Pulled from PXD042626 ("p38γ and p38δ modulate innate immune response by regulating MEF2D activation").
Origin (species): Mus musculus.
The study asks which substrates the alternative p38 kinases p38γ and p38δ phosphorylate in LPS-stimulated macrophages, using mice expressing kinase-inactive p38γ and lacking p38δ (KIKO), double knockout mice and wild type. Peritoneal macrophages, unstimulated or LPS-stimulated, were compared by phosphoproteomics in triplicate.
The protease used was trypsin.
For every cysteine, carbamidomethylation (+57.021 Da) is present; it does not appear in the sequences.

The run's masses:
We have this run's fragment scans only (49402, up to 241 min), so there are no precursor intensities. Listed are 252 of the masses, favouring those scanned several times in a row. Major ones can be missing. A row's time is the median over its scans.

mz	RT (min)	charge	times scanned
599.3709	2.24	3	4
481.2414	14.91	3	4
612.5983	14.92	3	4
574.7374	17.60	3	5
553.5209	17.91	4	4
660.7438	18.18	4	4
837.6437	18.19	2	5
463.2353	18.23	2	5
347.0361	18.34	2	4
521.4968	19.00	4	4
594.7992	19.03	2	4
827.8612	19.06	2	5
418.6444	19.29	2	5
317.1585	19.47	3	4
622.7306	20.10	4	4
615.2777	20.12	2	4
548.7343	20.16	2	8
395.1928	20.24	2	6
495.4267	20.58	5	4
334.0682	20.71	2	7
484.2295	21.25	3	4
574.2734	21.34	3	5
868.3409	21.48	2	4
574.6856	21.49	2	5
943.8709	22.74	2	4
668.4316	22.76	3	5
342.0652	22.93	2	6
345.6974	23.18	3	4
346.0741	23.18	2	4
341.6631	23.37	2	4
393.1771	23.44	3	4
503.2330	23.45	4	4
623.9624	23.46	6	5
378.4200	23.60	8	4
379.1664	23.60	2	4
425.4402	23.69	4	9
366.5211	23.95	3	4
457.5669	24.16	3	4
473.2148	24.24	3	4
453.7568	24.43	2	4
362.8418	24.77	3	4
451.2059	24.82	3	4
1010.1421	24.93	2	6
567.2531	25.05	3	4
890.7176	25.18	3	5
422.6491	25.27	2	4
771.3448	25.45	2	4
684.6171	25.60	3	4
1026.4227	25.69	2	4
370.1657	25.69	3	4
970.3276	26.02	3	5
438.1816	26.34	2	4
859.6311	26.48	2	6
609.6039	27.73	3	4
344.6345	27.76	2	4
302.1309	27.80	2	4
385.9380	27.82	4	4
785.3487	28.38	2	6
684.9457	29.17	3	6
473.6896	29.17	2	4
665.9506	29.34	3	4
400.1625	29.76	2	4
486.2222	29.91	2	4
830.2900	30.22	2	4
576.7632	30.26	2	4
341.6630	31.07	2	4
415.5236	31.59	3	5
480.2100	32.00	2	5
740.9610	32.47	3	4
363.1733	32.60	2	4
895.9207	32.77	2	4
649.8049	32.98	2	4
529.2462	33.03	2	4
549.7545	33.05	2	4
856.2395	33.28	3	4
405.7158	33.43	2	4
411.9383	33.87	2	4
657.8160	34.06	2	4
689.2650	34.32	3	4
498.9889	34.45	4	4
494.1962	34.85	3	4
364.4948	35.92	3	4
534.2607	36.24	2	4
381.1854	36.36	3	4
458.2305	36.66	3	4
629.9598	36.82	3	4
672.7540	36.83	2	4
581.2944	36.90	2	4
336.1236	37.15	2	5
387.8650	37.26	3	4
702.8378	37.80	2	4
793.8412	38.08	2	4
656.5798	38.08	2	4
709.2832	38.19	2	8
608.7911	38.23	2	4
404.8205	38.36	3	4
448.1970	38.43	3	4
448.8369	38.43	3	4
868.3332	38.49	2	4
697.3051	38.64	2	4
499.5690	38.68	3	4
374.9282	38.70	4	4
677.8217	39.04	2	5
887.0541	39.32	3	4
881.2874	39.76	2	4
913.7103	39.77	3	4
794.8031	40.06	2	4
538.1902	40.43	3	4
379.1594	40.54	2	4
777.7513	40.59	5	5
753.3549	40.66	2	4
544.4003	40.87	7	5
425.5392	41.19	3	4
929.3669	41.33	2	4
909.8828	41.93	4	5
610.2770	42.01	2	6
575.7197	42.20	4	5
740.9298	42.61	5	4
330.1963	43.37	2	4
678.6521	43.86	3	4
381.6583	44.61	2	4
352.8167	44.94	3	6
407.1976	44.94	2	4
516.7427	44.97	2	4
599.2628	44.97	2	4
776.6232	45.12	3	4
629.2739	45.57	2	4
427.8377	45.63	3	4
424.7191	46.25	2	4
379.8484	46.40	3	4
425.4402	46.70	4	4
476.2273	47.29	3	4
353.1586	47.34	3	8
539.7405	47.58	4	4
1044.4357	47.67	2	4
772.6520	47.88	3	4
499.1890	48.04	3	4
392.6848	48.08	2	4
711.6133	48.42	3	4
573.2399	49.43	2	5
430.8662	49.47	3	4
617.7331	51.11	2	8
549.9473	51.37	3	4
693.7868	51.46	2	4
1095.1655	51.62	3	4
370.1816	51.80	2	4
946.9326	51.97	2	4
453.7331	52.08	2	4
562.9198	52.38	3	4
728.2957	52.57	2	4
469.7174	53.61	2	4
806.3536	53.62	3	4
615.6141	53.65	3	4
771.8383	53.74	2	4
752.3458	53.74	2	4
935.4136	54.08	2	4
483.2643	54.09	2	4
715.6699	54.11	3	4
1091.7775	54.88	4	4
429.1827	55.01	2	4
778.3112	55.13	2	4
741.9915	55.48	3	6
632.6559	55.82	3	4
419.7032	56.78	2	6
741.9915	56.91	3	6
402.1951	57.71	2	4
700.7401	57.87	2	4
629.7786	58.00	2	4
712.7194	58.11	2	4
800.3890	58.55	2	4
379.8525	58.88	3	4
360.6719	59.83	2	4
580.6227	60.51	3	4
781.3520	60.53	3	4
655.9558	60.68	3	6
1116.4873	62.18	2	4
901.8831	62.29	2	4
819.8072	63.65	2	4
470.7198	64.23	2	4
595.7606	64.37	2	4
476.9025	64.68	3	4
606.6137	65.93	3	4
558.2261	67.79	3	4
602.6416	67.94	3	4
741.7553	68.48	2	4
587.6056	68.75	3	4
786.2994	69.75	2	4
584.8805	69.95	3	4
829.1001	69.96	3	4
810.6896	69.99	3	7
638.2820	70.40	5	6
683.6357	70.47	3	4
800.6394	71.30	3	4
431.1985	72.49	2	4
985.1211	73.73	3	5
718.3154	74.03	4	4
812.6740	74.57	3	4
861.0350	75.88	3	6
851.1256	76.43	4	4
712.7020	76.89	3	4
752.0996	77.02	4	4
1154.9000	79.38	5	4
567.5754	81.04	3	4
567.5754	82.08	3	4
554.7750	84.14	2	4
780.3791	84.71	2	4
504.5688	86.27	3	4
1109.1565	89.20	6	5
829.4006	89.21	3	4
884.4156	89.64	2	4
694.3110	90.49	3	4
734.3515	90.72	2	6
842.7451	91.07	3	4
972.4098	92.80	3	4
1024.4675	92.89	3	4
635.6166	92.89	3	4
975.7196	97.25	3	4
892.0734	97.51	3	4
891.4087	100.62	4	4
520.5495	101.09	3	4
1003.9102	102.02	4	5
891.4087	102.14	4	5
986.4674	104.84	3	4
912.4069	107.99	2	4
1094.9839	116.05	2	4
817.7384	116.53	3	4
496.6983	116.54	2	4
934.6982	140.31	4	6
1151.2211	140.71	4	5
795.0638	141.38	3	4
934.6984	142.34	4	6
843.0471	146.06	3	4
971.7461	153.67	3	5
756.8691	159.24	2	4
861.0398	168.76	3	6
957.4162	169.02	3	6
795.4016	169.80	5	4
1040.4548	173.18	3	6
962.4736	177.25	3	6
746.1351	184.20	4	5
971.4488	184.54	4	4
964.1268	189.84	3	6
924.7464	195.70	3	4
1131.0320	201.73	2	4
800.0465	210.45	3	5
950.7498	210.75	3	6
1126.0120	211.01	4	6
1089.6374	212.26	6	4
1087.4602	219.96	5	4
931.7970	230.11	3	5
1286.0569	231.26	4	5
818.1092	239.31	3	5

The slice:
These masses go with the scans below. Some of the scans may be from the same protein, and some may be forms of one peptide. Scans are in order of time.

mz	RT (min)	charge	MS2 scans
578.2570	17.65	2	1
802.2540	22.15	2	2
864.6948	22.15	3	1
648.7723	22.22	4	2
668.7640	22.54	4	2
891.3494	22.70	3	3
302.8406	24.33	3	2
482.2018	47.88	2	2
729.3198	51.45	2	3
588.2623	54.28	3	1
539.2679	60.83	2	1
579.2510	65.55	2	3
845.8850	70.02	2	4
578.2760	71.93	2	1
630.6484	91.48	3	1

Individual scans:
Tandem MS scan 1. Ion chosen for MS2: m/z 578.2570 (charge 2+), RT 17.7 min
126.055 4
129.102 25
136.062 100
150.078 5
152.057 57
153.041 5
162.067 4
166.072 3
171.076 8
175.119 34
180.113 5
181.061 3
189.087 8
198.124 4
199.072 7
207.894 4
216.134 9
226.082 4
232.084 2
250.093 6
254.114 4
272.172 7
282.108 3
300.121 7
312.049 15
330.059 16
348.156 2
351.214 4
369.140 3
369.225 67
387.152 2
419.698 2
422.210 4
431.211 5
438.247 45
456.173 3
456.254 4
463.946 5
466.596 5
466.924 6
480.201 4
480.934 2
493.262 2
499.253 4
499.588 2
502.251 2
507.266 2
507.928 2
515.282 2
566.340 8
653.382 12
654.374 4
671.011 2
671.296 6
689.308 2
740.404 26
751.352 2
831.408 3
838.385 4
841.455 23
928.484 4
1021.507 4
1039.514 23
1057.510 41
Identified fragments: 175.119 y1, 189.087 a2, 199.072 b2-H2O, 272.172 y2, 300.121 b3-H2O, 351.214 y3-H2O, 369.225 y3, 387.152 b4-H2O, 419.698 y7(2+), 438.247 y4-H3PO4, 566.340 y5-H3PO4, 689.308 b7-H3PO4, 740.404 y7-H3PO4, 751.352 y6, 838.385 y7, 841.455 y8-H3PO4, 928.484 y9-H3PO4
Peptide matches:
  ESTSSKS[+79.9663]PPR (0.98)
From: General transcription factor II-I (Gtf2i, Q9ESZ8)

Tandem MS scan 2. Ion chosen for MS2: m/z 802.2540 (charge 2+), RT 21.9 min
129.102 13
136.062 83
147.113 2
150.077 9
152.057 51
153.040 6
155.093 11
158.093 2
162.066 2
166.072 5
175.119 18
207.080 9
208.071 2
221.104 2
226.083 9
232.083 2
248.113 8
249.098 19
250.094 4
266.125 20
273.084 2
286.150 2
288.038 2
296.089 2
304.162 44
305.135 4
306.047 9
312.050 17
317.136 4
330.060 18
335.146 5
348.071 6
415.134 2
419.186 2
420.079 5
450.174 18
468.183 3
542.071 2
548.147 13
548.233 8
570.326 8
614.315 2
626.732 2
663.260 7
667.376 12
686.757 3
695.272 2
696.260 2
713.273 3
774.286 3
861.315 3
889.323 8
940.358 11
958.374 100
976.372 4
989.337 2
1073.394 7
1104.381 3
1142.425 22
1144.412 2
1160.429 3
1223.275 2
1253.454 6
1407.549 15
Identified fragments: 158.093 y1-NH3, 175.119 y1, 248.113 b2-H2O, 249.098 b2-NH3, 266.125 b2, 286.150 y2-H2O, 304.162 y2, 335.146 b3-H3PO4, 419.186 y3, 450.174 b4-H3PO4, 548.147 b4, 548.233 y4, 663.260 y5, 774.286 y6-H2O, 861.315 y7-H3PO4, 958.374 y8-H3PO4, 1073.394 y9-H3PO4
Peptide matches:
  HQS[+79.9663]DPS[+79.9663]EDEDER (0.99)
From: Serine/threonine-protein kinase Sgk3 (Sgk3, Q9ERE3)

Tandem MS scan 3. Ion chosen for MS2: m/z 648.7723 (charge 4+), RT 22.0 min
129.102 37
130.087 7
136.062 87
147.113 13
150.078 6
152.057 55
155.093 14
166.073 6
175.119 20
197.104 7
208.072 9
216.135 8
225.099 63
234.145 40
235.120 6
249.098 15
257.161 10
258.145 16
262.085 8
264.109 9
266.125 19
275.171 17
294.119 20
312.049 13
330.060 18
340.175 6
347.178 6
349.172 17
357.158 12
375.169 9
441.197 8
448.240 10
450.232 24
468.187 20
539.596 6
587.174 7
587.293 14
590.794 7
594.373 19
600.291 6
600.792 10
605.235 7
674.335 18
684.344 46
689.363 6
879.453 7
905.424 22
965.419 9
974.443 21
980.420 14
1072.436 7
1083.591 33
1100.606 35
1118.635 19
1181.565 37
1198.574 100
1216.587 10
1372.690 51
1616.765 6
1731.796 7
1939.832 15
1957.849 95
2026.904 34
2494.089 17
Identified fragments: 175.119 y1, 249.098 b2-NH3, 266.125 b2, 450.232 y4, 468.187 b4, 539.596 y14(3+), 587.293 y5, 684.344 y6, 1372.690 y12, 1616.765 y14, 1731.796 y15, 2026.904 y18-H3PO4
Peptide matches:
  HQSDPS[+79.9663]EDEDERSTSKPHSTSR (0.70)
  HQS[+79.9663]DPSEDEDERSTSKPHSTSR (0.15)
Positional isomers that this scan does not fully resolve.
From: Serine/threonine-protein kinase Sgk3 (Sgk3, Q9ERE3)

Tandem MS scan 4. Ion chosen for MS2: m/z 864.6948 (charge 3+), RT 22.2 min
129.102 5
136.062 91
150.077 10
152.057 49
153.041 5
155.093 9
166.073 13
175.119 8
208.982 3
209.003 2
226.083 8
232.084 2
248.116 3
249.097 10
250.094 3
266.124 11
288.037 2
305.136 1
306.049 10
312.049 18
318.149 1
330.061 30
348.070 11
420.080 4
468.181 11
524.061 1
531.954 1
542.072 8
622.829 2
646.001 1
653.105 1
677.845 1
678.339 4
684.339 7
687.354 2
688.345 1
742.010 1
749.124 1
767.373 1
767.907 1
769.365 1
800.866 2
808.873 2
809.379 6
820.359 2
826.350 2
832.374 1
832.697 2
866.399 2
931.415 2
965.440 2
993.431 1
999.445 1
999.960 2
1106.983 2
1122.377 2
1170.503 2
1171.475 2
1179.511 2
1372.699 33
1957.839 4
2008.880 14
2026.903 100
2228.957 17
Identified fragments: 175.119 y1, 226.083 b4-NH3(2+), 248.116 b2-H2O, 249.097 b2-NH3, 266.124 b2, 468.181 b4, 677.845 y12-H2O(2+), 678.339 y12-NH3(2+), 684.339 y6, 808.873 y14(2+), 866.399 y15(2+), 965.440 y17-H3PO4(2+), 1122.377 b10-H3PO4, 1372.699 y12, 2026.903 y18-H3PO4, 2228.957 y20-H3PO4
Peptide matches:
  HQSDPS[+79.9663]EDEDERSTSKPHSTSR (0.90)
From: Serine/threonine-protein kinase Sgk3 (Sgk3, Q9ERE3)

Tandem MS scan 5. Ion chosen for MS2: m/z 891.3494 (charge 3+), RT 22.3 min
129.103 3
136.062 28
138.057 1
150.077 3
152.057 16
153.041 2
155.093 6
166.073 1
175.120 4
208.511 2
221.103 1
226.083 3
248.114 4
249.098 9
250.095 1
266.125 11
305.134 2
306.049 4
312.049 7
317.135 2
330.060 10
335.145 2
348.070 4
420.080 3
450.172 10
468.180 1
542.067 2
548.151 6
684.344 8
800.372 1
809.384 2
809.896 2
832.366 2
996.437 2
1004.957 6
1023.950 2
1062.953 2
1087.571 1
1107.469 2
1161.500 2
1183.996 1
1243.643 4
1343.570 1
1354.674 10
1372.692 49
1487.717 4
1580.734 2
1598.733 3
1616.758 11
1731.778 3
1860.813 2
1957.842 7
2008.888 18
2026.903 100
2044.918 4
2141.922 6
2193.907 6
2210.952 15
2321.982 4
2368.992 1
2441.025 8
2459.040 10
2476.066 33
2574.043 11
Compared with scan 4, this peptide measures about 79.96 Da heavier. Recurring here: that scan's b2, y1, y6 and y12. Shifted by that mass: scan 4's b4 to 548.151.
Identified fragments: 175.120 y1, 248.114 b2-H2O, 249.098 b2-NH3, 266.125 b2, 335.145 b3-H3PO4, 450.172 b4-H3PO4, 548.151 b4, 684.344 y6, 800.372 y14-NH3(2+), 1062.953 y18(2+), 1243.643 y11, 1354.674 y12-H2O, 1372.692 y12, 1487.717 y13, 1598.733 y14-H2O, 1616.758 y14, 1731.778 y15, 1860.813 y16, 2026.903 y18-H3PO4, 2141.922 y19-H3PO4
Peptide matches:
  HQS[+79.9663]DPS[+79.9663]EDEDERSTSKPHSTSR (0.99)
From: Serine/threonine-protein kinase Sgk3 (Sgk3, Q9ERE3)

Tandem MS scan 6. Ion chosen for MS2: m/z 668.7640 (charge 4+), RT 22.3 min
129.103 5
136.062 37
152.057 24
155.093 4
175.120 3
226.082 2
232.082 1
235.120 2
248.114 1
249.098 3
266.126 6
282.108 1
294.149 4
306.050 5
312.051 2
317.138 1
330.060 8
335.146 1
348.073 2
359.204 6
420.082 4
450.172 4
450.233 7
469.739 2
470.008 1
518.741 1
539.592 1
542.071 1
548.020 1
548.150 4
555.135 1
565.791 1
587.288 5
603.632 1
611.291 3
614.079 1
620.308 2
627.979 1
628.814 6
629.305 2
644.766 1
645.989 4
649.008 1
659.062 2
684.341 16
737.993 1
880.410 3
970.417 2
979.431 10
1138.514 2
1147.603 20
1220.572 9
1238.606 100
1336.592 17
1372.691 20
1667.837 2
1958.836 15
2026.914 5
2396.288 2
The same neutral mass as scan 5, at another charge and at about the same time. The peaks in common include scan 5's b2, b4, y1, y6 and y12.
Identified fragments: 175.120 y1, 248.114 b2-H2O, 249.098 b2-NH3, 266.126 b2, 294.149 y5(2+), 335.146 b3-H3PO4, 450.172 b4-H3PO4, 450.233 y4, 539.592 y14(3+), 548.150 b4, 587.288 y5, 684.341 y6, 1372.691 y12, 2026.914 y18-H3PO4
Peptide matches:
  HQS[+79.9663]DPS[+79.9663]EDEDERSTSKPHSTSR (0.55)
  HQS[+79.9663]DPSEDEDERSTS[+79.9663]KPHSTSR (0.25)
  none of these (0.20)
Positional isomers that this scan does not fully resolve.
From: Serine/threonine-protein kinase Sgk3 (Sgk3, Q9ERE3), if the peptide is right

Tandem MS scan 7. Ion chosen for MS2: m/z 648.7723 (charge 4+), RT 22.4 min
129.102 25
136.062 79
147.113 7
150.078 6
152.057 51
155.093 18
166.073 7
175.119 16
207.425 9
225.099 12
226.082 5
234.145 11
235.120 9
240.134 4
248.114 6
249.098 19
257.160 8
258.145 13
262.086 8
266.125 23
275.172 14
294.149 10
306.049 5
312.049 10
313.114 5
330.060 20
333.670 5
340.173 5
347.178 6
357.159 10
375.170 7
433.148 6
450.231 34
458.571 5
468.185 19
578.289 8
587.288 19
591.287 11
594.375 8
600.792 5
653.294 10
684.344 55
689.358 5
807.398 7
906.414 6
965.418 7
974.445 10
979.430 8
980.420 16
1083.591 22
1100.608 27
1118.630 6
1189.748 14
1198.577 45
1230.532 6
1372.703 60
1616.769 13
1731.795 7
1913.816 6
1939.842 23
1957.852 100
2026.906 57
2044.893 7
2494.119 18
Same neutral mass as scan 4, in a different charge state and at about the same time. Shared peaks include scan 4's b2, b4, y1, y6 and y12.
Identified fragments: 175.119 y1, 226.082 b4-NH3(2+), 248.114 b2-H2O, 249.098 b2-NH3, 266.125 b2, 294.149 y5(2+), 333.670 y6-H2O(2+), 450.231 y4, 468.185 b4, 587.288 y5, 684.344 y6, 1372.703 y12, 1616.769 y14, 1731.795 y15, 2026.906 y18-H3PO4
Peptide matches:
  HQSDPS[+79.9663]EDEDERSTSKPHSTSR (0.90)
From: Serine/threonine-protein kinase Sgk3 (Sgk3, Q9ERE3)

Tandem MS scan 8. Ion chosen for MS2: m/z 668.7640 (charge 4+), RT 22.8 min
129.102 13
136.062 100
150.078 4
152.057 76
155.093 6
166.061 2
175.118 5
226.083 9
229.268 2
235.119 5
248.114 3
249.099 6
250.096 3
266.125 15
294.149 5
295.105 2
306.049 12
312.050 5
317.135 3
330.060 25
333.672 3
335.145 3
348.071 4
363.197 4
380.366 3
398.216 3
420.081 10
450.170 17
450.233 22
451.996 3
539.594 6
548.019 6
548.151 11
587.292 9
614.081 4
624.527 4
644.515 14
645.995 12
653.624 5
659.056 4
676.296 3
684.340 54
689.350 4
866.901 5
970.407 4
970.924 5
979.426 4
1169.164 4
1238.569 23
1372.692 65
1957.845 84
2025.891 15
Same neutral mass as scan 5, in a different charge state and at about the same time. The peaks in common include that scan's b2, b4, y1, y6 and y12.
Identified fragments: 175.118 y1, 248.114 b2-H2O, 249.099 b2-NH3, 266.125 b2, 294.149 y5(2+), 333.672 y6-H2O(2+), 335.145 b3-H3PO4, 363.197 y3, 398.216 y7-NH3(2+), 450.170 b4-H3PO4, 450.233 y4, 539.594 y14(3+), 548.151 b4, 587.292 y5, 684.340 y6, 1372.692 y12
Peptide matches:
  HQS[+79.9663]DPS[+79.9663]EDEDERSTSKPHSTSR (0.70)
  HQS[+79.9663]DPSEDEDERSTS[+79.9663]KPHSTSR (0.10)
  none of these (0.20)
Positional isomers that this scan does not fully resolve.
From: Serine/threonine-protein kinase Sgk3 (Sgk3, Q9ERE3)

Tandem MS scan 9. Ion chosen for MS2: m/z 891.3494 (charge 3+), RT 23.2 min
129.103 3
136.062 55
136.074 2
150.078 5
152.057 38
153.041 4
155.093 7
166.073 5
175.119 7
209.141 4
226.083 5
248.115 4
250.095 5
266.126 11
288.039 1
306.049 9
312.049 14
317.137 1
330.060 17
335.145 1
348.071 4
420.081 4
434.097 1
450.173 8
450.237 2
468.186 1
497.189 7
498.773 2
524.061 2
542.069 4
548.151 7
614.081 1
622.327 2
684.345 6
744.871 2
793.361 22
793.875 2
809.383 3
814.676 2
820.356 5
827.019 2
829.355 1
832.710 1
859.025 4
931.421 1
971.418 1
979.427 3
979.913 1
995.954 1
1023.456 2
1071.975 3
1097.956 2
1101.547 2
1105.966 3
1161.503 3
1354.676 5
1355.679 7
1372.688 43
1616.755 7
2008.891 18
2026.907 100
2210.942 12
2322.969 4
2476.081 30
Same precursor as scan 5. Shared peaks include that scan's b2, b4, y1, y6, y12 and y14.
Identified fragments: 175.119 y1, 248.115 b2-H2O, 266.126 b2, 335.145 b3-H3PO4, 450.173 b4-H3PO4, 450.237 y4, 548.151 b4, 622.327 y11(2+), 684.345 y6, 1354.676 y12-H2O, 1355.679 y12-NH3, 1372.688 y12, 1616.755 y14, 2026.907 y18-H3PO4
Peptide matches:
  HQS[+79.9663]DPS[+79.9663]EDEDERSTSKPHSTSR (0.90)
From: Serine/threonine-protein kinase Sgk3 (Sgk3, Q9ERE3)

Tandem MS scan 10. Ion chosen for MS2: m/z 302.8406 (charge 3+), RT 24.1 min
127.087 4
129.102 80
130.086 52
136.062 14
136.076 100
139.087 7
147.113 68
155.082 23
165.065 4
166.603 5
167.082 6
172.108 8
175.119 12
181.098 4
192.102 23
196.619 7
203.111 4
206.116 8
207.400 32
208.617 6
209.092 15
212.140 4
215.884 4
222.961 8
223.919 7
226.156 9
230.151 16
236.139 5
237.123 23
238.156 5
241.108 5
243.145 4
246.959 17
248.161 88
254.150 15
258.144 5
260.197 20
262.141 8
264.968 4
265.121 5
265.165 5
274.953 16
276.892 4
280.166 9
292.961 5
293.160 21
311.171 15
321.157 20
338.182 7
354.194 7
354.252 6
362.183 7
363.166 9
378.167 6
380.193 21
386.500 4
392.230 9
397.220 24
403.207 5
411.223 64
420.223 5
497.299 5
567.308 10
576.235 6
Identified fragments: 127.087 internal PG-CO, 129.102 y1-H2O, 130.086 y1-NH3, 136.076 immonium Y, 147.113 y1, 155.082 internal PG, 206.116 y3(2+), 226.156 internal KP, 230.151 y2-H2O, 237.123 internal YT-CO, 243.145 b2, 248.161 y2, 254.150 internal PGV, 265.121 internal YT, 380.193 b4-NH3, 397.220 b4, 411.223 y3
Peptide matches:
  NKPGVYTK (0.95)
From: Serine protease 1 (PRSS1, P00760, Bos taurus), a common contaminant

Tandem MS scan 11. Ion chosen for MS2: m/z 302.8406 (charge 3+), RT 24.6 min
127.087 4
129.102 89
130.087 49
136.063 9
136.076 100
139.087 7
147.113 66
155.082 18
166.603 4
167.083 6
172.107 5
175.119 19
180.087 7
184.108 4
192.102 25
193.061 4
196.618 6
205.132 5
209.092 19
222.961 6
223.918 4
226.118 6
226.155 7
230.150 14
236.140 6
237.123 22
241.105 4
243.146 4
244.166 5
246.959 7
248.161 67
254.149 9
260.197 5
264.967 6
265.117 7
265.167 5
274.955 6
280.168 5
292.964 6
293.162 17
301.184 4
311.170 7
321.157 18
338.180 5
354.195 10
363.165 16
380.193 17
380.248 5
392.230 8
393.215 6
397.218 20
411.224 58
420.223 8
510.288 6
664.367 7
Same precursor as scan 10 and at about the same time. Recurring here: that scan's b2, b4, y1, y2 and y3.
Identified fragments: 127.087 internal PG-CO, 129.102 y1-H2O, 130.087 y1-NH3, 136.076 immonium Y, 147.113 y1, 155.082 internal PG, 226.118 b2-NH3, 226.155 internal KP, 230.150 y2-H2O, 237.123 internal YT-CO, 243.146 b2, 248.161 y2, 254.149 internal PGV, 265.117 internal YT, 380.193 b4-NH3, 393.215 y3-H2O, 397.218 b4, 411.224 y3, 510.288 y4, 664.367 y6
Peptide matches:
  NKPGVYTK (0.90)
From: Serine protease 1 (PRSS1, P00760, Bos taurus), a common contaminant

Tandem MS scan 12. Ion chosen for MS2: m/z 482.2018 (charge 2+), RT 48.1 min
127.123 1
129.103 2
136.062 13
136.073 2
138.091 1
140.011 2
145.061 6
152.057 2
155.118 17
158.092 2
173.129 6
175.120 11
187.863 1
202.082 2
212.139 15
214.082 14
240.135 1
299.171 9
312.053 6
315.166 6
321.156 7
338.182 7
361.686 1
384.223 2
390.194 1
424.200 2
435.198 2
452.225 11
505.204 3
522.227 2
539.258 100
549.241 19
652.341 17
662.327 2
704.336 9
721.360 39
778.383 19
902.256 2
Identified fragments: 145.061 b2, 158.092 y1-NH3, 175.120 y1, 202.082 internal SN, 214.082 b3-H3PO4, 315.166 internal ISN, 321.156 y2-NH3, 338.182 y2, 435.198 y3-NH3, 452.225 y3, 522.227 y4-NH3, 539.258 y4, 652.341 y5, 721.360 y6-H3PO4, 778.383 y7-H3PO4
Peptide matches:
  SGS[+79.9663]ISNYR (0.99)
From: 5'-AMP-activated protein kinase catalytic subunit alpha-1 (Prkaa1, Q5EG47)

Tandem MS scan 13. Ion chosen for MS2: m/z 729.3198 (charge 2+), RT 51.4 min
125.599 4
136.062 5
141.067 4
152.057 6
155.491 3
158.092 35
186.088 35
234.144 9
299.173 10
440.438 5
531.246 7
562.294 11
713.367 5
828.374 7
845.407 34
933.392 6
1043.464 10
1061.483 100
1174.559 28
Identified fragments: 158.092 a2, 186.088 b2, 234.144 y2, 299.173 b3, 531.246 y10-H3PO4(2+), 562.294 y5, 828.374 y7, 845.407 y8-H3PO4, 1061.483 y10-H3PO4, 1174.559 y11-H3PO4
Peptide matches:
  NALSEDS[+79.9663]VGRDSK (0.95)
From: C5a anaphylatoxin chemotactic receptor 1 (C5ar1, P30993)

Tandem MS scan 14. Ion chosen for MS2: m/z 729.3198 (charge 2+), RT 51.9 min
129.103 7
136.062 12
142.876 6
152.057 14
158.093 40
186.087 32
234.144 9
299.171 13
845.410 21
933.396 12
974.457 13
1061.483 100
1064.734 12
The same precursor as scan 13 and at about the same time. Recurring here: scan 13's b2, b3 and y2.
Identified fragments: 129.103 y1-H2O, 158.093 a2, 186.087 b2, 234.144 y2, 299.171 b3, 845.410 y8-H3PO4, 974.457 y9-H3PO4, 1061.483 y10-H3PO4
Peptide matches:
  NALSEDS[+79.9663]VGRDSK (0.80)
  NALSEDSVGRDS[+79.9663]K (0.05)
Positional isomers that this scan does not fully resolve.
From: C5a anaphylatoxin chemotactic receptor 1 (C5ar1, P30993)

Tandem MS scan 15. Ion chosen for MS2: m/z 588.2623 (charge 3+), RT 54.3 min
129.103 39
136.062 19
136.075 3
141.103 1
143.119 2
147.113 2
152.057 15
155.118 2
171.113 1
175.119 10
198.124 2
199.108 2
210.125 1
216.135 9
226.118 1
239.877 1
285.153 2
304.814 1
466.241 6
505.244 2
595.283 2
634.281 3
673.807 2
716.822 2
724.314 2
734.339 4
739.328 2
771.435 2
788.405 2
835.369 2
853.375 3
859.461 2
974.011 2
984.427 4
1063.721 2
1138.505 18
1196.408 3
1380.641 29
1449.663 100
Identified fragments: 136.075 immonium Y, 175.119 y1, 198.124 b2-H2O, 199.108 b2-NH3, 216.135 b2, 285.153 b3-H3PO4, 466.241 y3, 505.244 y7(2+), 595.283 y4, 634.281 y9(2+), 835.369 y6-H2O, 853.375 y6, 1138.505 y8, 1380.641 y10, 1449.663 y11-H3PO4
Peptide matches:
  SKS[+79.9663]IEEREEEYQR (0.65)
  S[+79.9663]KSIEEREEEYQR (0.35)
Positional isomers that this scan does not fully resolve.
From: cAMP-regulated phosphoprotein 21 (Arpp21, Q9DCB4) (or a close relative)

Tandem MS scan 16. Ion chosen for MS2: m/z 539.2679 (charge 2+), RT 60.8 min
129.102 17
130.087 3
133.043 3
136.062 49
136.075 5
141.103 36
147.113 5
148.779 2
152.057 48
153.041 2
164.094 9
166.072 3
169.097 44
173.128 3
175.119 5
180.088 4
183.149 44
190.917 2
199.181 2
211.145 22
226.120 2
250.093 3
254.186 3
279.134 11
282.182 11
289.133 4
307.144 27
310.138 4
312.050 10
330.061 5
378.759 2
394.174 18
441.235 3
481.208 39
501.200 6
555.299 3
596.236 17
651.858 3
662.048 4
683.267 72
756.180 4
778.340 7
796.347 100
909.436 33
Identified fragments: 129.102 y1-H2O, 130.087 y1-NH3, 133.043 immonium C(cam), 141.103 a2, 147.113 y1, 169.097 b2, 183.149 internal PI-CO, 211.145 internal PI, 254.186 a3, 282.182 b3, 289.133 y2-H2O, 307.144 y2, 394.174 y3, 481.208 y4, 596.236 y5, 683.267 y6, 778.340 y7-H2O, 796.347 y7, 909.436 y8
Peptide matches:
  APILSDSSCK (0.99)
From: Serine protease 1 (PRSS1, P00760, Bos taurus), a common contaminant

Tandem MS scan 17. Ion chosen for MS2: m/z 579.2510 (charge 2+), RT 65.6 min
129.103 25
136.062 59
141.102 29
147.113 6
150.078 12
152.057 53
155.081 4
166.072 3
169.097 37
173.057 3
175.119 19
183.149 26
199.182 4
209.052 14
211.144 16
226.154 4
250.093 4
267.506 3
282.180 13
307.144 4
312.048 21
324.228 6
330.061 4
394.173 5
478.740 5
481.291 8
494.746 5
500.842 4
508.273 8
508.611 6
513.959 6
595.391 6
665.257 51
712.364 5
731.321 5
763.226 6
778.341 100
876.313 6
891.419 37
Relative to scan 16, the neutral mass is about 79.97 Da heavier. Shared peaks include scan 16's b2, b3, y1, y2 and y3. Shifted by that mass: that scan's y6 to 763.226, y7 to 876.313.
Identified fragments: 129.103 y1-H2O, 141.102 a2, 147.113 y1, 169.097 b2, 183.149 internal PI-CO, 211.144 internal PI, 282.180 b3, 307.144 y2, 324.228 internal PIL, 394.173 y3, 494.746 y9-H3PO4(2+), 665.257 y6-H3PO4, 763.226 y6, 778.341 y7-H3PO4, 876.313 y7, 891.419 y8-H3PO4
Peptide matches:
  APILS[+79.9663]DSSCK (0.80)
  APILSDS[+79.9663]SCK (0.15)
Positional isomers that this scan does not fully resolve.
From: Serine protease 1 (PRSS1, P00760, Bos taurus), a common contaminant

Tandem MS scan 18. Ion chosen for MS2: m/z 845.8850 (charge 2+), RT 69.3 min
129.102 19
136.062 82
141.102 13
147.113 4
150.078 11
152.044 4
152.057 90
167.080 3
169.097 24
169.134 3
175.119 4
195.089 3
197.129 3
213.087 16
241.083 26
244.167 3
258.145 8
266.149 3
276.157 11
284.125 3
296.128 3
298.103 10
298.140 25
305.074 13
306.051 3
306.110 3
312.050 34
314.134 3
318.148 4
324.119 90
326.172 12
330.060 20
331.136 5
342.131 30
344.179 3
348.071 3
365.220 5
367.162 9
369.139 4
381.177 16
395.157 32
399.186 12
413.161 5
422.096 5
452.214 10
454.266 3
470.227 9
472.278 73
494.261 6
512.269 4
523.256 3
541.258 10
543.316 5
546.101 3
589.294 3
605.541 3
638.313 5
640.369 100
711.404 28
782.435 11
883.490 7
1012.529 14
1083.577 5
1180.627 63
Identified fragments: 129.102 y1-H2O, 147.113 y1, 241.083 b2-H3PO4, 258.145 y2-H2O, 266.149 internal PAP, 276.157 y2, 298.140 internal PAE, 326.172 internal PVE, 342.131 b3-H3PO4, 365.220 internal PAPV, 399.186 internal ETAP, 413.161 b4-H3PO4, 422.096 b3-H2O, 454.266 y4-H2O, 470.227 internal PAETA, 472.278 y4, 494.261 internal PAPVE, 543.316 y5, 640.369 y6, 711.404 y7, 782.435 y8, 883.490 y9, 1012.529 y10, 1083.577 y11, 1180.627 y12
Peptide matches:
  [+42.0106]-S[+79.9663]ETAPAETAAPAPVEK (0.85)
  [+42.0106]-SET[+79.9663]APAETAAPAPVEK (0.10)
Positional isomers that this scan does not fully resolve.
From: Histone H1.5 (H1-5, P43276)

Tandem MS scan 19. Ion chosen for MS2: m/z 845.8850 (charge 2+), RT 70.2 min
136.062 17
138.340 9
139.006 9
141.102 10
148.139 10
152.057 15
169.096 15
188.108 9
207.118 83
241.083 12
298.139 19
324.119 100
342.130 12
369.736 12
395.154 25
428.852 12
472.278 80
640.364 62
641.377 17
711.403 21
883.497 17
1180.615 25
The same precursor as scan 18. Recurring here: that scan's y4, y6, y7, y9 and y12.
Identified fragments: 241.083 b2-H3PO4, 298.139 internal PAE, 342.130 b3-H3PO4, 472.278 y4, 640.364 y6, 711.403 y7, 883.497 y9, 1180.615 y12
Peptide matches:
  [+42.0106]-S[+79.9663]ETAPAETAAPAPVEK (0.75)
  [+42.0106]-SET[+79.9663]APAETAAPAPVEK (0.15)
Positional isomers that this scan does not fully resolve.
From: Histone H1.5 (H1-5, P43276)

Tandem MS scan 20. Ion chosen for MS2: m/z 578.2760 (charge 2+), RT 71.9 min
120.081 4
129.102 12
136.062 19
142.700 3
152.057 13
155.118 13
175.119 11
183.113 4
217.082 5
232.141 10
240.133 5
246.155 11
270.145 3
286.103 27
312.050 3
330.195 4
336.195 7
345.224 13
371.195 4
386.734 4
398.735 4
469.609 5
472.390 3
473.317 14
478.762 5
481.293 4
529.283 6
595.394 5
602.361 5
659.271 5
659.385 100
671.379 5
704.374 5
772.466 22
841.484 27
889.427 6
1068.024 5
Identified fragments: 175.119 y1, 217.082 b2, 232.141 y2, 286.103 b3-H3PO4, 330.195 y6(2+), 345.224 y3, 386.734 y7(2+), 473.317 y4, 478.762 y9-H3PO4(2+), 529.283 precursor-H3PO4(2+), 602.361 y5, 659.385 y6, 772.466 y7, 841.484 y8-H3PO4
Peptide matches:
  TDS[+79.9663]IGEKLGR (0.99)
From: Protein MON2 homolog (Mon2, Q80TL7)

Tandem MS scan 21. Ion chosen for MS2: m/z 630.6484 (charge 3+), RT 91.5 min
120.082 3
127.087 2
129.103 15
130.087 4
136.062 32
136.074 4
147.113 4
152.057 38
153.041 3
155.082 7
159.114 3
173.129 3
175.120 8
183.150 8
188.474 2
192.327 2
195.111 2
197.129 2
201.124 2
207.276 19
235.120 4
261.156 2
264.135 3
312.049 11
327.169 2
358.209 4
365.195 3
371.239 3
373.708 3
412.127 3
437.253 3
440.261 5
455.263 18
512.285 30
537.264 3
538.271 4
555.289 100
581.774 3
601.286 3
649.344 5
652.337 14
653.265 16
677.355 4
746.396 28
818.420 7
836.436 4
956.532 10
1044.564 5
Identified fragments: 127.087 internal GP-CO, 129.103 y1-H2O, 130.087 y1-NH3, 147.113 y1, 155.082 internal GP, 195.111 internal PP, 235.120 internal PH, 261.156 y2, 358.209 y3, 371.239 b3, 437.253 y4-H2O, 440.261 b4-H3PO4, 455.263 y4, 512.285 y5, 555.289 b5-H3PO4, 649.344 y6, 652.337 b6-H3PO4, 653.265 b5, 746.396 y7, 818.420 y16-H3PO4(2+), 836.436 b8-H3PO4, 956.532 y9
Peptide matches:
  RTLS[+79.9663]DPPSPLPHGPPNK (0.95)
From: Arf-GAP with SH3 domain, ANK repeat and PH domain-containing protein 1 (Asap1, Q9QWY8)

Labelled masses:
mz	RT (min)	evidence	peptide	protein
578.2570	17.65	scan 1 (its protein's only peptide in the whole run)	ESTSSKS[+79.9663]PPR	Gtf2i (rests on one peptide)
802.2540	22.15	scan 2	HQS[+79.9663]DPS[+79.9663]EDEDER	Sgk3
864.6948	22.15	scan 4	HQSDPS[+79.9663]EDEDERSTSKPHSTSR	Sgk3
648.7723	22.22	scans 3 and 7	HQSDPS[+79.9663]EDEDERSTSKPHSTSR	Sgk3
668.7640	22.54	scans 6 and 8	HQS[+79.9663]DPS[+79.9663]EDEDERSTSKPHSTSR (site uncertain)	Sgk3
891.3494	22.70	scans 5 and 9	HQS[+79.9663]DPS[+79.9663]EDEDERSTSKPHSTSR	Sgk3
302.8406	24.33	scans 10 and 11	NKPGVYTK	PRSS1 of Bos taurus, a contaminant
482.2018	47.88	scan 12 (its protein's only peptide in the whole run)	SGS[+79.9663]ISNYR	Prkaa1 (rests on one peptide)
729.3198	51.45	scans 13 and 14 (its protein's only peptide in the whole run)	NALSEDS[+79.9663]VGRDSK	C5ar1 (rests on one peptide)
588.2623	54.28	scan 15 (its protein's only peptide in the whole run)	SKS[+79.9663]IEEREEEYQR (site uncertain)	Arpp21 (or a close relative) (rests on one peptide)
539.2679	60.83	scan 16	APILSDSSCK	PRSS1 of Bos taurus, a contaminant
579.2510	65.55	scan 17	APILS[+79.9663]DSSCK (site uncertain)	PRSS1 of Bos taurus, a contaminant
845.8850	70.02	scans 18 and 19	[+42.0106]-S[+79.9663]ETAPAETAAPAPVEK (site uncertain)	H1-5
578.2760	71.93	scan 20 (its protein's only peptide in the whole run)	TDS[+79.9663]IGEKLGR	Mon2 (rests on one peptide)
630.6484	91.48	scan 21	RTLS[+79.9663]DPPSPLPHGPPNK	Asap1

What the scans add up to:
- Scans 2, 3, 4, 5, 7, 8 and 9: 2 peptides of Serine/threonine-protein kinase Sgk3 (Sgk3, Q9ERE3). These scans cover residues 124-145 of its 496 residues. Scan 6 may belong here too.
- Scans 10, 11, 16 and 17: 2 peptides of Serine protease 1 (PRSS1, P00760, Bos taurus), a common contaminant. These scans cover residues 163-172 and 224-231 of its 246 residues.